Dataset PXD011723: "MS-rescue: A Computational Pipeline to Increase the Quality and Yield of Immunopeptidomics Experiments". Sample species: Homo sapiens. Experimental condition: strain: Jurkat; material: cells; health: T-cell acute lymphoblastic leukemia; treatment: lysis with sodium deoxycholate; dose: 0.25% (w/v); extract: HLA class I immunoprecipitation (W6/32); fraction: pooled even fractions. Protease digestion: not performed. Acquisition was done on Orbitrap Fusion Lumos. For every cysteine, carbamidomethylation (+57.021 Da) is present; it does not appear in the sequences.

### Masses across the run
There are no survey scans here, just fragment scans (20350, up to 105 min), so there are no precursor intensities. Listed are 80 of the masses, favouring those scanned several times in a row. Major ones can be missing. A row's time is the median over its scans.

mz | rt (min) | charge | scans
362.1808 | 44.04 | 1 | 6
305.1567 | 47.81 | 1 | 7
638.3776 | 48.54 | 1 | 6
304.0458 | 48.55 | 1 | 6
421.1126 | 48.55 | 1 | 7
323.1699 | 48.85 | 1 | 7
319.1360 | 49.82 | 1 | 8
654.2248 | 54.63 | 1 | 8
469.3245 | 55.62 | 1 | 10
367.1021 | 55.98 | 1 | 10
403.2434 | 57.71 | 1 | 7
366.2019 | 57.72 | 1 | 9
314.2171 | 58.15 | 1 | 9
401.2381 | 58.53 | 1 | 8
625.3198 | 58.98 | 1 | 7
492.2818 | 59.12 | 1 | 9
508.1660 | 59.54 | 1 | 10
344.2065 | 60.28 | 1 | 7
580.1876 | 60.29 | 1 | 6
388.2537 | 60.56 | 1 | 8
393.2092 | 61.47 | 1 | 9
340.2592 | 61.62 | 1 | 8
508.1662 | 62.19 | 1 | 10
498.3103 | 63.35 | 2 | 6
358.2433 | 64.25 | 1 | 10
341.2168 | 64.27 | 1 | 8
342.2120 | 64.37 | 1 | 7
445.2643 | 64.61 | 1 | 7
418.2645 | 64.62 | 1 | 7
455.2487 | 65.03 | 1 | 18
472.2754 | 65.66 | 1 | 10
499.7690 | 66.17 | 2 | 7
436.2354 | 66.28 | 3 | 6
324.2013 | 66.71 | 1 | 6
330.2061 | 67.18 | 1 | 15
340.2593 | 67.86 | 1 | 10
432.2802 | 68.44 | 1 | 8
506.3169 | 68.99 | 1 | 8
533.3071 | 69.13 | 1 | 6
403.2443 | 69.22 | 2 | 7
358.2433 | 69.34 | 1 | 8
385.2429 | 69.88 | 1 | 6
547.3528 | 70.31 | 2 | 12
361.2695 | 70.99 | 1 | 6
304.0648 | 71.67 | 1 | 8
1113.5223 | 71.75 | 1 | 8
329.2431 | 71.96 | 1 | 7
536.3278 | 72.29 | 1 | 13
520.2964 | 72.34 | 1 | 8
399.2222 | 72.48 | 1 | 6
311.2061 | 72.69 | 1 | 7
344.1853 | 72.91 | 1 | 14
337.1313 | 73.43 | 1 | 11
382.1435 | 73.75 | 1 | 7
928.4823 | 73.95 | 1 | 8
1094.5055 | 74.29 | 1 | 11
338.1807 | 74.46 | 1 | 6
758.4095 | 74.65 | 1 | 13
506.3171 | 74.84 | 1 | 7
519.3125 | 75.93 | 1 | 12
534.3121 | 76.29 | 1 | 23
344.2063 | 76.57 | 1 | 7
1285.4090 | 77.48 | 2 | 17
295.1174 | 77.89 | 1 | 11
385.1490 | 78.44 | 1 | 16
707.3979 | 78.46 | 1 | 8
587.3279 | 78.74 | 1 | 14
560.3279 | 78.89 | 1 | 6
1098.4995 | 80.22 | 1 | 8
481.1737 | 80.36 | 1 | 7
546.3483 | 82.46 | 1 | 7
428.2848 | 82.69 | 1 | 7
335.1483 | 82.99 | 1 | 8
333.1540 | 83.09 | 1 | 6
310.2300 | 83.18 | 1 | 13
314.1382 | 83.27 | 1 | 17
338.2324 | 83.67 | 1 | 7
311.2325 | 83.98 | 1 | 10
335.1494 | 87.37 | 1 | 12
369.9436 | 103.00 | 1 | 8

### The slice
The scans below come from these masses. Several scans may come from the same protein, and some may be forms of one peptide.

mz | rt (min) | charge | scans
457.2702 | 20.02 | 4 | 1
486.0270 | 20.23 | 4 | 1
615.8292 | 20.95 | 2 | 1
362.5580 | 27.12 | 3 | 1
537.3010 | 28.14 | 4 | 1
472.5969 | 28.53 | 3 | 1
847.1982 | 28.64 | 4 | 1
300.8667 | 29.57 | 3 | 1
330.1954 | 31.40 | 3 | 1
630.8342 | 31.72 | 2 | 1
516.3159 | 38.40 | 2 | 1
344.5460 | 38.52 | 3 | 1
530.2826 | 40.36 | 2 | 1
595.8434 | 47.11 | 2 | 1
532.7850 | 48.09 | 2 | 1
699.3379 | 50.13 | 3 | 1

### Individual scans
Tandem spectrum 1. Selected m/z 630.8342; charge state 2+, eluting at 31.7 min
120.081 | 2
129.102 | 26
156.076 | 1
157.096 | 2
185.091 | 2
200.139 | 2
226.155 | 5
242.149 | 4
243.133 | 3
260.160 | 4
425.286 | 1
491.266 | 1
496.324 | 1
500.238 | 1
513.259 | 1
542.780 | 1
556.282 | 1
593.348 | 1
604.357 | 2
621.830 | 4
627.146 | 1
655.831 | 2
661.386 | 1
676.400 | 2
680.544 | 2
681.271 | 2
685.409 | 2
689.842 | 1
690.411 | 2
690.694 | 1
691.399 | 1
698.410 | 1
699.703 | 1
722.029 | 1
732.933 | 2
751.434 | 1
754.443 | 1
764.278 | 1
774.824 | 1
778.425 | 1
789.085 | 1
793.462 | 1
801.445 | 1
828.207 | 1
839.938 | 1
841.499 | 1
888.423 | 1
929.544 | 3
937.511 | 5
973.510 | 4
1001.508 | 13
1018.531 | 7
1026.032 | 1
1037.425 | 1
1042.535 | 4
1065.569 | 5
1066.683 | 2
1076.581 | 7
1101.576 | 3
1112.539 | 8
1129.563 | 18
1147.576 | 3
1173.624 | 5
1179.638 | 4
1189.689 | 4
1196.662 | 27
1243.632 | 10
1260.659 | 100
Peptide matches: {"SPM[Oxidation]KEKGNIQL": "firm, 99%"}
Interpreted peaks:
| m/z | ion |
|---|---|
| 157.096 | a2 |
| 185.091 | b2 |
| 242.149 | y2-H2O |
| 243.133 | y2-NH3 |
| 260.160 | y2 |
| 556.282 | b10-H2O++ |
| 621.830 | precursor-H2O++ |
| 801.445 | y7 |
| 888.423 | b8 |
| 929.544 | y8 |
| 937.511 | b9-CH4SO |
| 973.510 | a9 |
| 1001.508 | b9 |
| 1065.569 | b10-CH4SO |
| 1076.581 | y9 |
| 1101.576 | a10 |
| 1112.539 | b10-NH3 |
| 1129.563 | b10 |
| 1173.624 | y10 |
| 1260.659 | precursor |

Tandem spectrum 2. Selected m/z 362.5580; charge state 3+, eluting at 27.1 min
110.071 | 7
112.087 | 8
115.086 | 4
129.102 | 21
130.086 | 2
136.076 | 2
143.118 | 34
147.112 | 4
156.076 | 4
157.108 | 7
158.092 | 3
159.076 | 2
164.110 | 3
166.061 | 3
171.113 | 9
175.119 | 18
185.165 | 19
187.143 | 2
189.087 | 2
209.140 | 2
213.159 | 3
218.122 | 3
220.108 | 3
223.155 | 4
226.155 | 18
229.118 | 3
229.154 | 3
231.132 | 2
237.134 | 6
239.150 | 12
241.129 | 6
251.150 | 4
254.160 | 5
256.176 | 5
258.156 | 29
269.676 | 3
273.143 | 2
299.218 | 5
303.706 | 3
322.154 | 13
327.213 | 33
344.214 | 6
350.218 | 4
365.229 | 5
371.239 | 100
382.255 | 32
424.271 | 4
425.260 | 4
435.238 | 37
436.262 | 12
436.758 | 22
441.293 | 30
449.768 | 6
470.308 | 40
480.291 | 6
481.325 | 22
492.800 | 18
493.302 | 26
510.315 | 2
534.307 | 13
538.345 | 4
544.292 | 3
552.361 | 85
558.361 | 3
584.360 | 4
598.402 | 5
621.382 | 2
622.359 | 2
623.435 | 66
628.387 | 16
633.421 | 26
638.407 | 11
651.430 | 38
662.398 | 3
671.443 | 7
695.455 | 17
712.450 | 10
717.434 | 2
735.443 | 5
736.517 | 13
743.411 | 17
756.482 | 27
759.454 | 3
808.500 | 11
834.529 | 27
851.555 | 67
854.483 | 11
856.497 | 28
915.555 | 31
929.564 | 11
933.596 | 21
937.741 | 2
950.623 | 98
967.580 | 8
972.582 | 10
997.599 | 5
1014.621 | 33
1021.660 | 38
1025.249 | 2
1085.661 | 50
Peptide matches: {"AVRPKVLM[Oxidation]R": "firm, 99%"}
Interpreted peaks:
| m/z | ion |
|---|---|
| 112.087 | immonium R-NH3 |
| 143.118 | a2 |
| 157.108 | y1-H2O |
| 158.092 | y1-NH3 |
| 164.110 | b3++ |
| 171.113 | b2 |
| 175.119 | y1 |
| 218.122 | y3++ |
| 258.156 | y2-CH4SO |
| 299.218 | a3 |
| 322.154 | y2 |
| 327.213 | b3 |
| 371.239 | y3-CH4SO |
| 382.255 | int(RPK) |
| 435.238 | y3 |
| 449.768 | y7-NH3++ |
| 470.308 | y4-CH4SO |
| 481.325 | int(VRPK) |
| 534.307 | y4 |
| 552.361 | b5 |
| 598.402 | y5-CH4SO |
| 623.435 | a6 |
| 633.421 | b6-H2O |
| 651.430 | b6 |
| 662.398 | y5 |
| 695.455 | y6-CH4SO |
| 759.454 | y6 |
| 851.555 | y7-CH4SO |
| 915.555 | y7 |
| 950.623 | y8-CH4SO |
| 997.599 | y8-NH3 |
| 1014.621 | y8 |
| 1085.661 | precursor |

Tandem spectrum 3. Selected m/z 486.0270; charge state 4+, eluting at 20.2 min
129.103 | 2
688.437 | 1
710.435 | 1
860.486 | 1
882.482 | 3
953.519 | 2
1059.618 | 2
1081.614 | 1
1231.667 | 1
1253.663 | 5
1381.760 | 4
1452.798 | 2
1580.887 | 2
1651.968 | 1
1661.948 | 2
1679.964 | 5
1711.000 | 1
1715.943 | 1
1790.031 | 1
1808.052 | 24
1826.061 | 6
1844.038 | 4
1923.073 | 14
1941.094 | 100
Peptide matches: {"PKRKAEGDAKGDKAKVKD": "firm, 99%"}
Interpreted peaks:
| m/z | ion |
|---|---|
| 688.437 | y6 |
| 710.435 | b6 |
| 860.486 | y8 |
| 882.482 | b8 |
| 953.519 | b9 |
| 1059.618 | y10 |
| 1081.614 | b10 |
| 1231.667 | y12 |
| 1253.663 | b12 |
| 1381.760 | b13 |
| 1452.798 | b14 |
| 1580.887 | b15 |
| 1651.968 | a16 |
| 1661.948 | b16-H2O |
| 1679.964 | b16 |
| 1715.943 | y16 |
| 1790.031 | b17-H2O |
| 1808.052 | b17 |
| 1844.038 | y17 |
| 1941.094 | precursor |

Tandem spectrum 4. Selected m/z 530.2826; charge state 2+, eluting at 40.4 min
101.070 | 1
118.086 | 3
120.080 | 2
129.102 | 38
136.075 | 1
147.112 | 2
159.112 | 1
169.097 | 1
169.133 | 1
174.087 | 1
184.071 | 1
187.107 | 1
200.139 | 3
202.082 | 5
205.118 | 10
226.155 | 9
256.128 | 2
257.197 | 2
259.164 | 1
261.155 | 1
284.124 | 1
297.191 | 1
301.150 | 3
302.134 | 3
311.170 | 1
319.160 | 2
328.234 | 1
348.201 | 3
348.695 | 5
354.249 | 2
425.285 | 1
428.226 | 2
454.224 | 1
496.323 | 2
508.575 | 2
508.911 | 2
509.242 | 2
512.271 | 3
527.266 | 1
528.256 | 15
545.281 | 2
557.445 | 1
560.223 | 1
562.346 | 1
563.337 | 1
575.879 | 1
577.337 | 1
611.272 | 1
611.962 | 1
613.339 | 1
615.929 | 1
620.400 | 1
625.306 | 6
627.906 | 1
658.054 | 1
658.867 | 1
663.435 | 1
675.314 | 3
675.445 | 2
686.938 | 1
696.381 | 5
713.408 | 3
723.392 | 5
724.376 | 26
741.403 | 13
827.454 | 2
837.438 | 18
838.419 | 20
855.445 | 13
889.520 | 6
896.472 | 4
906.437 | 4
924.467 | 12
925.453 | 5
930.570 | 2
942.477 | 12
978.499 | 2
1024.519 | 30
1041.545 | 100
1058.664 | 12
Peptide matches: {"QPRYPVNSV": "firm, 98%"}
Interpreted peaks:
| m/z | ion |
|---|---|
| 101.070 | a1 |
| 118.086 | y1 |
| 136.075 | immonium Y |
| 187.107 | y2-H2O |
| 205.118 | y2 |
| 301.150 | y3-H2O |
| 302.134 | y3-NH3 |
| 311.170 | int(PVN) |
| 319.160 | y3 |
| 428.226 | b7++ |
| 527.266 | b4-H2O |
| 528.256 | b4-NH3 |
| 545.281 | b4 |
| 625.306 | b5-NH3 |
| 713.408 | a6 |
| 723.392 | b6-H2O |
| 724.376 | b6-NH3 |
| 741.403 | b6 |
| 827.454 | a7 |
| 837.438 | b7-H2O |
| 838.419 | b7-NH3 |
| 855.445 | b7 |
| 924.467 | b8-H2O |
| 925.453 | b8-NH3 |
| 942.477 | b8 |

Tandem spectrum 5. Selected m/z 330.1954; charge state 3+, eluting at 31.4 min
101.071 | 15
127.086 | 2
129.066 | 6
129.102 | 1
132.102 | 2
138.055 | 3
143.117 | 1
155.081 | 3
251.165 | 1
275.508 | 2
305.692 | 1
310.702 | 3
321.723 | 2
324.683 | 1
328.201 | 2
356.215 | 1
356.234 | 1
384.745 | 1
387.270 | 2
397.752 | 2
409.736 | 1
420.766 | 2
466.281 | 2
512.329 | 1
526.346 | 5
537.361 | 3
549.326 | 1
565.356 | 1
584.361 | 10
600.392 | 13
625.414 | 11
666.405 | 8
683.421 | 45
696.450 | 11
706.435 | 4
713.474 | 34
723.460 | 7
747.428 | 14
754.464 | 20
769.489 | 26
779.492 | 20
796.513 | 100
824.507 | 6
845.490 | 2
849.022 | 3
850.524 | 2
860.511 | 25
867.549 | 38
Peptide matches: {"GAM[Oxidation]AVRRVL": "firm, 99%"}
Interpreted peaks:
| m/z | ion |
|---|---|
| 101.071 | a2 |
| 129.066 | b2 |
| 132.102 | y1 |
| 321.723 | y5++ |
| 387.270 | y3 |
| 466.281 | y8++ |
| 526.346 | y4-NH3 |
| 625.414 | y5-NH3 |
| 696.450 | y6-NH3 |
| 713.474 | y6 |
| 796.513 | y7-CH4SO |
| 860.511 | y7 |
| 867.549 | y8-CH4SO |

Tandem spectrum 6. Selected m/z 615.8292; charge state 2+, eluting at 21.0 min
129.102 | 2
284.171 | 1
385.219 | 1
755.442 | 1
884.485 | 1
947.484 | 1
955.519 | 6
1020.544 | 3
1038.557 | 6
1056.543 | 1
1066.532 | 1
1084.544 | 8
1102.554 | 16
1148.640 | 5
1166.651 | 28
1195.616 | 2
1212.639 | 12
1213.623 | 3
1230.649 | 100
Peptide matches: {"KM[Oxidation]AEEKLTHK": "firm, 99%"}
Interpreted peaks:
| m/z | ion |
|---|---|
| 129.102 | y1-H2O |
| 284.171 | y2 |
| 385.219 | y3 |
| 755.442 | y6 |
| 884.485 | y7 |
| 947.484 | b8 |
| 955.519 | y8 |
| 1020.544 | b9-CH4SO |
| 1038.557 | y9-CH4SO |
| 1056.543 | a9 |
| 1066.532 | b9-H2O |
| 1084.544 | b9 |
| 1102.554 | y9 |
| 1230.649 | precursor |

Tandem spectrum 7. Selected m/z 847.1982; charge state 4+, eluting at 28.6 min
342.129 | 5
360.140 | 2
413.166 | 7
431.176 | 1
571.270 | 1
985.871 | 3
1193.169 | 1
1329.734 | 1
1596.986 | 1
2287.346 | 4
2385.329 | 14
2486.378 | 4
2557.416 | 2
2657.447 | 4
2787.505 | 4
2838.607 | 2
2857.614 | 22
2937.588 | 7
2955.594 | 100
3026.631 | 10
Peptide matches: none found

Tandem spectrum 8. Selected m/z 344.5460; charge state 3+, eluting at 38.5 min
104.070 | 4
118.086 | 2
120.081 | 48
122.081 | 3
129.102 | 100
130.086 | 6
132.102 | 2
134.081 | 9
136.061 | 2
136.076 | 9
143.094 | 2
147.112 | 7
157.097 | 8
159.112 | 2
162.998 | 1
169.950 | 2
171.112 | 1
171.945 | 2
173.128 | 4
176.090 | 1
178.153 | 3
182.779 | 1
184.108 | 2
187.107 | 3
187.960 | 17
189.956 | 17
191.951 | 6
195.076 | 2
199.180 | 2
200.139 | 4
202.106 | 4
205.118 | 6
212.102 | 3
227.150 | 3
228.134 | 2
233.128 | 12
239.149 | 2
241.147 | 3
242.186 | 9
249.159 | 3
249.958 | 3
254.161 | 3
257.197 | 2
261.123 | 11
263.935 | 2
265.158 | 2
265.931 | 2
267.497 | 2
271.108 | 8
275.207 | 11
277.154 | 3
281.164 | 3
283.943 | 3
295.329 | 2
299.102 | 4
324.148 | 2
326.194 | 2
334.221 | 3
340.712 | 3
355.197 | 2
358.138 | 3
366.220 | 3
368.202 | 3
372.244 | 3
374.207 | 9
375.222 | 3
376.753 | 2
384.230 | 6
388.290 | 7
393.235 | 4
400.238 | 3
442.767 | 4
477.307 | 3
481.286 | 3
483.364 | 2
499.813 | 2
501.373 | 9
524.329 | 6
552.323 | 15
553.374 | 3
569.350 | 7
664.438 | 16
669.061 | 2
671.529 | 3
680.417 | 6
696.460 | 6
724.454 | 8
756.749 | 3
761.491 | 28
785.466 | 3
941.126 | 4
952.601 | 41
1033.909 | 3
Peptide matches: {"GVNPYILKK": "firm, 99%"}
Interpreted peaks:
| m/z | ion |
|---|---|
| 129.102 | a2 |
| 130.086 | y1-NH3 |
| 136.076 | immonium Y |
| 147.112 | y1 |
| 157.097 | b2 |
| 257.197 | y2-H2O |
| 275.207 | y2 |
| 374.207 | int(PYI) |
| 388.290 | y3 |
| 483.364 | y4-H2O |
| 501.373 | y4 |
| 664.438 | y5 |
| 761.491 | y6 |

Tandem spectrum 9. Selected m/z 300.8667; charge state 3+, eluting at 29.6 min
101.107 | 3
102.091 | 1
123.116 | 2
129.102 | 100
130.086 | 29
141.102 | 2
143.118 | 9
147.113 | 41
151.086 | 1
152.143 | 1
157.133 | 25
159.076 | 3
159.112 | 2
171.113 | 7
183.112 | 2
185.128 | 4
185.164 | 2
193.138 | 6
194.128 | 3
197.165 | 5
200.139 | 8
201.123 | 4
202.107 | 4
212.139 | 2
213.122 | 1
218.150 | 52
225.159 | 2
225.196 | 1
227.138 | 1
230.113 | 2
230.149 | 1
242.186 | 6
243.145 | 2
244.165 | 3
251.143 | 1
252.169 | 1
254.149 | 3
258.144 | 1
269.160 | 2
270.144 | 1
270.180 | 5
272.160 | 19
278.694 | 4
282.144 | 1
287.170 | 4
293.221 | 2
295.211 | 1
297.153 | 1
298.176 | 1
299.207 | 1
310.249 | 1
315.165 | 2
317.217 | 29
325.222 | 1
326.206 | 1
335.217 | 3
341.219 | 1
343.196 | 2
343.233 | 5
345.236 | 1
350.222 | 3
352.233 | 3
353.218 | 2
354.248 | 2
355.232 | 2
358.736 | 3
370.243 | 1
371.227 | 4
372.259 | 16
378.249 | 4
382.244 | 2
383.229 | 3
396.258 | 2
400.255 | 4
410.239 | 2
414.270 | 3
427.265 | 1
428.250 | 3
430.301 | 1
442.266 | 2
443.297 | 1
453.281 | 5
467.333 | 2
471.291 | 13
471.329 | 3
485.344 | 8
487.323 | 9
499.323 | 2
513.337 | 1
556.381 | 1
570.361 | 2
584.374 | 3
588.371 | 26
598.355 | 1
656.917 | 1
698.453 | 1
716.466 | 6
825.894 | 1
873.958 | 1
Peptide matches: {"ALKTGIVAK": "firm, 99%"}
Interpreted peaks:
| m/z | ion |
|---|---|
| 101.107 | immonium K |
| 129.102 | y1-H2O |
| 130.086 | y1-NH3 |
| 143.118 | int(GI-CO) |
| 147.113 | y1 |
| 157.133 | a2 |
| 159.076 | int(TG) |
| 159.112 | y3++ |
| 171.113 | int(GI) |
| 185.128 | b2 |
| 200.139 | y2-H2O |
| 201.123 | y2-NH3 |
| 212.139 | int(KT-H2O) |
| 218.150 | y2 |
| 230.149 | int(KT) |
| 242.186 | int(LK) |
| 244.165 | y5++ |
| 254.149 | int(TGI-H2O) |
| 269.160 | int(KTG-H2O) |
| 270.180 | int(GIV) |
| 272.160 | int(TGI) |
| 287.170 | int(KTG) |
| 295.211 | b3-H2O |
| 299.207 | y3-H2O |
| 317.217 | y3 |
| 325.222 | int(LKT-H2O) |
| 341.219 | int(GIVA) |
| 343.233 | int(LKT) |
| 350.222 | y7-NH3++ |
| 358.736 | y7++ |
| 371.227 | int(TGIV) |
| 396.258 | b4-H2O |
| 400.255 | int(LKTG) |
| 414.270 | b4 |
| 430.301 | y4 |
| 443.297 | a5 |
| 453.281 | b5-H2O |
| 471.291 | b5 |
| 487.323 | y5 |
| 556.381 | a6 |
| 570.361 | y6-H2O |
| 584.374 | b6 |
| 588.371 | y6 |
| 698.453 | y7-H2O |
| 716.466 | y7 |

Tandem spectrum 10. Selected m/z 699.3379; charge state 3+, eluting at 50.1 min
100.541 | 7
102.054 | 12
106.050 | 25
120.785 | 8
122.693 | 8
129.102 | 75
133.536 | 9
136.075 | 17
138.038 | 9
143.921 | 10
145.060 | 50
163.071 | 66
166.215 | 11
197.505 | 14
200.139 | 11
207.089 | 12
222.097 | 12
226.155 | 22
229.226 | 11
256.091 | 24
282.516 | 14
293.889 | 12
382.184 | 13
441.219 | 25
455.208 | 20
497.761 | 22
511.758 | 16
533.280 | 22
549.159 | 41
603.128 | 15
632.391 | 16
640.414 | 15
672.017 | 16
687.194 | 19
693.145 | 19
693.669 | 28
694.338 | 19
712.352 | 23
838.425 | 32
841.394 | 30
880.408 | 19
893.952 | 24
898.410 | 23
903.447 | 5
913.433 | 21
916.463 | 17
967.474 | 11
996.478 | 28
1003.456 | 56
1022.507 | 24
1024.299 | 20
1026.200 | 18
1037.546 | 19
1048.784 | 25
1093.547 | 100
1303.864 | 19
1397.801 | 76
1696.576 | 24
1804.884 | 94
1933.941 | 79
Peptide matches: {"M[Oxidation]GHLKYYLAPKIEDEEGS": "good, 90%"}
Interpreted peaks:
| m/z | ion |
|---|---|
| 102.054 | immonium E |
| 106.050 | y1 |
| 136.075 | immonium Y |
| 145.060 | y2-H2O |
| 163.071 | y2 |
| 226.155 | int(PK) |
| 455.208 | b4 |
| 511.758 | b8++ |
| 693.669 | precursor-NH3+++ |
| 712.352 | int(PKIEDE) |
| 838.425 | b14++ |
| 893.952 | b15-H2O++ |
| 967.474 | b16++ |
| 1003.456 | y9 |
| 1022.507 | b8 |
| 1093.547 | b9 |
| 1804.884 | b15 |
| 1933.941 | b16 |

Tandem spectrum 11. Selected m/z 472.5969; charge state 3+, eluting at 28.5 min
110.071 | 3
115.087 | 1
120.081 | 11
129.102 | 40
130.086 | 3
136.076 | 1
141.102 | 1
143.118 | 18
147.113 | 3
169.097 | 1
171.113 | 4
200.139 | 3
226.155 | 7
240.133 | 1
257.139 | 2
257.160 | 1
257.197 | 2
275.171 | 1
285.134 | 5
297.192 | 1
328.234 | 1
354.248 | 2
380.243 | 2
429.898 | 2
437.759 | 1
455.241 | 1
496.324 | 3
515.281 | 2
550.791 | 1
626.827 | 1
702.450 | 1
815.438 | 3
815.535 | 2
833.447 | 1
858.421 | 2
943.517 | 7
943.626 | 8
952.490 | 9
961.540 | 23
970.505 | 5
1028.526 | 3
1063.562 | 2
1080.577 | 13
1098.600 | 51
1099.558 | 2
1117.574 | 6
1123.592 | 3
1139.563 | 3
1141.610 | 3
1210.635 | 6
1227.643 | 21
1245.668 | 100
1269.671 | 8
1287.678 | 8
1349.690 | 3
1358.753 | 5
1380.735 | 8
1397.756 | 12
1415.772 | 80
Peptide matches: {"GLFHSDRSKLQK": "firm, 99%"}
Interpreted peaks:
| m/z | ion |
|---|---|
| 110.071 | immonium H |
| 120.081 | immonium F |
| 129.102 | y1-H2O |
| 130.086 | y1-NH3 |
| 143.118 | a2 |
| 147.113 | y1 |
| 171.113 | b2 |
| 257.139 | int(FH-CO) |
| 257.160 | y2-H2O |
| 275.171 | y2 |
| 285.134 | int(FH) |
| 380.243 | y6++ |
| 437.759 | y7++ |
| 455.241 | b4 |
| 626.827 | b11-NH3++ |
| 961.540 | y8 |
| 1028.526 | b9 |
| 1098.600 | y9 |
| 1123.592 | b10-H2O |
| 1141.610 | b10 |
| 1245.668 | y10 |
| 1269.671 | b11 |
| 1358.753 | y11 |
| 1415.772 | precursor |

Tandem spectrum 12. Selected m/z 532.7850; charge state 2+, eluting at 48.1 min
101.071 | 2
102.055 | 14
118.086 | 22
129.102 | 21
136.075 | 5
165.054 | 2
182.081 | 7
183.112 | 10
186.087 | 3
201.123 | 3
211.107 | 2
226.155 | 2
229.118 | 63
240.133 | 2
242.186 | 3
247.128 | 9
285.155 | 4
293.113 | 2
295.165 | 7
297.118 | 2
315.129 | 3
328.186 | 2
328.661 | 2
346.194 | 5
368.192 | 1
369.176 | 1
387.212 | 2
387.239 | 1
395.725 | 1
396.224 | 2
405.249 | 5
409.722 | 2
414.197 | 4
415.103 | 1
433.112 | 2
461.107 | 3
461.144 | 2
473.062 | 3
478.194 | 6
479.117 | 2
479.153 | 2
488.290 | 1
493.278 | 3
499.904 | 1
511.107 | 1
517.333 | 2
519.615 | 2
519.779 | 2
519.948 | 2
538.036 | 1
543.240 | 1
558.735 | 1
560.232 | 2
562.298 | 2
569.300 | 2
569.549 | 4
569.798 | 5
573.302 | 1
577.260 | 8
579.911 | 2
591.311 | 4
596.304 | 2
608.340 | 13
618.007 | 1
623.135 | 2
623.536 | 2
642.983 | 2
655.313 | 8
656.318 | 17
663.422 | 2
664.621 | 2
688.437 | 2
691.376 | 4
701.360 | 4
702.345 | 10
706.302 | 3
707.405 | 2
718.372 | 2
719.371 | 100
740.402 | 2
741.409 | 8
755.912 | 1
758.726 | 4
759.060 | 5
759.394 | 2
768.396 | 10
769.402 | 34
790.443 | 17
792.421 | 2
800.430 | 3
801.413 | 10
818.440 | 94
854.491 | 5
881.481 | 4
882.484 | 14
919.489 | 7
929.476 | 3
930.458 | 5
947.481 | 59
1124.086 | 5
Peptide matches: {"KIYEGQVEV": "firm, 99%"}
Interpreted peaks:
| m/z | ion |
|---|---|
| 101.071 | immonium Q |
| 102.055 | immonium E |
| 118.086 | y1 |
| 136.075 | immonium Y |
| 186.087 | int(GQ) |
| 229.118 | y2-H2O |
| 242.186 | b2 |
| 247.128 | y2 |
| 285.155 | int(GQV) |
| 293.113 | int(YE) |
| 297.118 | int(EGQ-H2O) |
| 315.129 | int(EGQ) |
| 328.186 | y3-H2O |
| 346.194 | y3 |
| 387.239 | b3-H2O |
| 405.249 | b3 |
| 409.722 | b7++ |
| 414.197 | int(EGQV) |
| 478.194 | int(YEGQ) |
| 573.302 | b5-H2O |
| 591.311 | b5 |
| 691.376 | a6 |
| 701.360 | b6-H2O |
| 702.345 | b6-NH3 |
| 719.371 | b6 |
| 790.443 | a7 |
| 800.430 | b7-H2O |
| 801.413 | b7-NH3 |
| 818.440 | b7 |
| 919.489 | a8 |
| 929.476 | b8-H2O |
| 930.458 | b8-NH3 |
| 947.481 | b8 |

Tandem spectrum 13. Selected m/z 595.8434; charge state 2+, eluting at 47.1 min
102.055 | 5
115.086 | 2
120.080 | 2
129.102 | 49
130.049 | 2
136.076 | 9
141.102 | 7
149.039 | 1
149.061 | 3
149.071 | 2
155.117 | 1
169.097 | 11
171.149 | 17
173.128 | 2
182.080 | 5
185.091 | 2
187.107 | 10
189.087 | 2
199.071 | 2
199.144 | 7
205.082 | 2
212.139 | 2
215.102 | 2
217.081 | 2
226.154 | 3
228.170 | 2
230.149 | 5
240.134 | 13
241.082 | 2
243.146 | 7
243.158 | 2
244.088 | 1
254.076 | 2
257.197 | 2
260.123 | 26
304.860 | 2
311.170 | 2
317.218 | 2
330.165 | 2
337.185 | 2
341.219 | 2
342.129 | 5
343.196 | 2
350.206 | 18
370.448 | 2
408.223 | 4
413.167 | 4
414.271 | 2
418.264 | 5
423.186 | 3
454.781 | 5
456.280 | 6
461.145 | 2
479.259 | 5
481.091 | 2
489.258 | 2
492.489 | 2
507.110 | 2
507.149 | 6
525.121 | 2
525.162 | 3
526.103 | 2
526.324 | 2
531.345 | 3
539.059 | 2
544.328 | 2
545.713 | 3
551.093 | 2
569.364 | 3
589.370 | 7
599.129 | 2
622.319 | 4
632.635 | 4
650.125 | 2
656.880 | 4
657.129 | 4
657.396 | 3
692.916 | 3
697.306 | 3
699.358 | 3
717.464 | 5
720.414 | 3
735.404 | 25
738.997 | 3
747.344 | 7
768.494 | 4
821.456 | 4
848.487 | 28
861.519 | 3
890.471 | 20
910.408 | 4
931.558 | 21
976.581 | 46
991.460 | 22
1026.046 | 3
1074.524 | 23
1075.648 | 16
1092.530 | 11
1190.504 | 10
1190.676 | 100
Peptide matches: {"DVKIIKAYPSG": "firm, 99%"}
Interpreted peaks:
| m/z | ion |
|---|---|
| 136.076 | immonium Y |
| 187.107 | a2 |
| 215.102 | b2 |
| 260.123 | y3 |
| 343.196 | b3 |
| 423.186 | y4 |
| 456.280 | b4 |
| 569.364 | b5 |
| 622.319 | y6 |
| 735.404 | y7 |
| 768.494 | b7 |
| 848.487 | y8 |
| 931.558 | b8 |
| 976.581 | y9 |
| 1075.648 | y10 |
| 1190.676 | precursor |

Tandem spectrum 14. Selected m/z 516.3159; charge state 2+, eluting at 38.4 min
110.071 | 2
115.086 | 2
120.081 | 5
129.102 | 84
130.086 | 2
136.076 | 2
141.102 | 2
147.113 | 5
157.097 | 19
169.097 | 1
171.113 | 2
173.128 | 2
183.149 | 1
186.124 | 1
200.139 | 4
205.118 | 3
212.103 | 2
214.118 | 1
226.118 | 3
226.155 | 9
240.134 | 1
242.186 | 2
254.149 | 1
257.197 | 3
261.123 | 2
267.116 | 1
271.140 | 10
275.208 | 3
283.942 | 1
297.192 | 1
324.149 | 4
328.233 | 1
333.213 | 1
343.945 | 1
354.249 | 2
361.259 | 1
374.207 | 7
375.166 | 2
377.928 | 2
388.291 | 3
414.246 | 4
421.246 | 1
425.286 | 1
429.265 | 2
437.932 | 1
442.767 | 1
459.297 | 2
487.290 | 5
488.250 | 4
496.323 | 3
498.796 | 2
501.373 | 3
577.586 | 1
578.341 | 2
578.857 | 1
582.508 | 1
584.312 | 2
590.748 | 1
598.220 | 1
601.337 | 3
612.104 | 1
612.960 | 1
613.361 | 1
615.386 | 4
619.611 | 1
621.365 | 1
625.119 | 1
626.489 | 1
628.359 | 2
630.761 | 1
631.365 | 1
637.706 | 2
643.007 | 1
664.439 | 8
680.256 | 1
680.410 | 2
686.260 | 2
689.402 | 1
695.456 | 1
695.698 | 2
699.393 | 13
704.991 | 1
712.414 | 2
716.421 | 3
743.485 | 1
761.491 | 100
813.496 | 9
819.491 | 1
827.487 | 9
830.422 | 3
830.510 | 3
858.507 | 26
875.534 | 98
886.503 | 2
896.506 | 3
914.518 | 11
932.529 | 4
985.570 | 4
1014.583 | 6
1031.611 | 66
Same neutral mass as scan 8, at another charge and at about the same time. Recurring here: that scan's b2, y1, y2, y3, y4, y5 and y6.
Peptide matches: {"GVNPYILKK": "firm, 99%"}
Interpreted peaks:
| m/z | ion |
|---|---|
| 129.102 | a2 |
| 130.086 | y1-NH3 |
| 136.076 | immonium Y |
| 147.113 | y1 |
| 157.097 | b2 |
| 186.124 | int(VN-CO) |
| 212.103 | int(NP) |
| 214.118 | int(VN) |
| 242.186 | int(LK) |
| 257.197 | y2-H2O |
| 261.123 | int(PY) |
| 271.140 | b3 |
| 275.208 | y2 |
| 374.207 | int(PYI) |
| 375.166 | int(NPY) |
| 388.291 | y3 |
| 487.290 | int(PYIL) |
| 488.250 | int(NPYI) |
| 501.373 | y4 |
| 615.386 | int(PYILK) |
| 664.439 | y5 |
| 761.491 | y6 |
| 858.507 | y7-NH3 |
| 875.534 | y7 |

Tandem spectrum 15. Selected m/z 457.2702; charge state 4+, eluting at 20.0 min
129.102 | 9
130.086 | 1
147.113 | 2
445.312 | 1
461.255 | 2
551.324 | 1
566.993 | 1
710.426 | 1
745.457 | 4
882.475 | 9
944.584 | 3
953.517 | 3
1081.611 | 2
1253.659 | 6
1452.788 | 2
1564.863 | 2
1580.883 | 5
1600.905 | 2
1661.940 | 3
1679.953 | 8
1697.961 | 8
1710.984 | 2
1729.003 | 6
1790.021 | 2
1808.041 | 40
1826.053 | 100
Compared with scan 3, this peptide measures about 115.03 Da lighter. Recurring here: that scan's b6, b8, b9, b10, b12, b14, b15 and b16. Moved by the same mass: scan 3's y8 to 745.457 (y7 here), y10 to 944.584 (y9 here), y16 to 1600.905 (y15 here), y17 to 1729.003 (y16 here).
Peptide matches: {"PKRKAEGDAKGDKAKVK": "firm, 99%"}
Interpreted peaks:
| m/z | ion |
|---|---|
| 129.102 | y1-H2O |
| 130.086 | y1-NH3 |
| 147.113 | y1 |
| 445.312 | y4 |
| 461.255 | b13+++ |
| 710.426 | b6 |
| 745.457 | y7 |
| 882.475 | b8 |
| 944.584 | y9 |
| 953.517 | b9 |
| 1081.611 | b10 |
| 1253.659 | b12 |
| 1452.788 | b14 |
| 1580.883 | b15 |
| 1600.905 | y15 |
| 1661.940 | b16-H2O |
| 1679.953 | b16 |
| 1710.984 | y16-H2O |
| 1729.003 | y16 |
| 1826.053 | precursor |

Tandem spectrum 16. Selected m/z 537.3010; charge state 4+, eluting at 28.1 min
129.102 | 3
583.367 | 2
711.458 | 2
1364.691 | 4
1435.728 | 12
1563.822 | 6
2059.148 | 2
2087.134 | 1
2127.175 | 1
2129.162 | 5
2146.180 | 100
Peptide matches: {"RVAQKKASFLRAQERAAES": "tentative, 60%"}
Interpreted peaks:
| m/z | ion |
|---|---|
| 583.367 | b5 |
| 711.458 | b6 |
| 1364.691 | y12 |
| 1435.728 | y13 |
| 1563.822 | y14 |
| 2146.180 | precursor |

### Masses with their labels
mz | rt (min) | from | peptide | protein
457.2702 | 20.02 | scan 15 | PKRKAEGDAKGDKAKVK | HMGN2
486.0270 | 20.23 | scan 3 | PKRKAEGDAKGDKAKVKD | HMGN2
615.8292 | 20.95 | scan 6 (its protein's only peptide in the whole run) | KM[Oxidation]AEEKLTHK | STMN1 (rests on one peptide)
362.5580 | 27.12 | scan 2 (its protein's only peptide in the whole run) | AVRPKVLM[Oxidation]R | RPL34 (rests on one peptide)
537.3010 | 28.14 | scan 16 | RVAQKKASFLRAQERAAES (uncertain) | RPL5, if the peptide is right
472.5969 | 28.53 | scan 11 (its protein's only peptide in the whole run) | GLFHSDRSKLQK | PHC2 (rests on one peptide)
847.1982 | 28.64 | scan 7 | no label | -
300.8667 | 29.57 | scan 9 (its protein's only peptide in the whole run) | ALKTGIVAK | TRIR (rests on one peptide)
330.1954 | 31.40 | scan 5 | GAM[Oxidation]AVRRVL | TCP1
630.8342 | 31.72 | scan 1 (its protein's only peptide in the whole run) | SPM[Oxidation]KEKGNIQL | IGF2R (rests on one peptide)
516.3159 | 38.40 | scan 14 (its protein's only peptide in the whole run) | GVNPYILKK | UQCC1 (rests on one peptide)
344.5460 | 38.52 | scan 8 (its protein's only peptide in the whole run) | GVNPYILKK | UQCC1 (rests on one peptide)
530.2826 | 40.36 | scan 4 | QPRYPVNSV | TCP1
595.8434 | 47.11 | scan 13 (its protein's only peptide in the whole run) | DVKIIKAYPSG | PPIL1 (rests on one peptide)
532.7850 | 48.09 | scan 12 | KIYEGQVEV | RPL5
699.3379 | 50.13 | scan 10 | M[Oxidation]GHLKYYLAPKIEDEEGS | PCNA

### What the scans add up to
- Scans 3 and 15: 2 peptides of Non-histone chromosomal protein HMG-17 (HMGN2, P05204). These scans cover residues 2-19 of its 90 residues.
- Scans 4 and 5: 2 peptides of T-complex protein 1 subunit alpha (TCP1, P17987). These scans cover residues 187-195 and 304-312 of its 556 residues.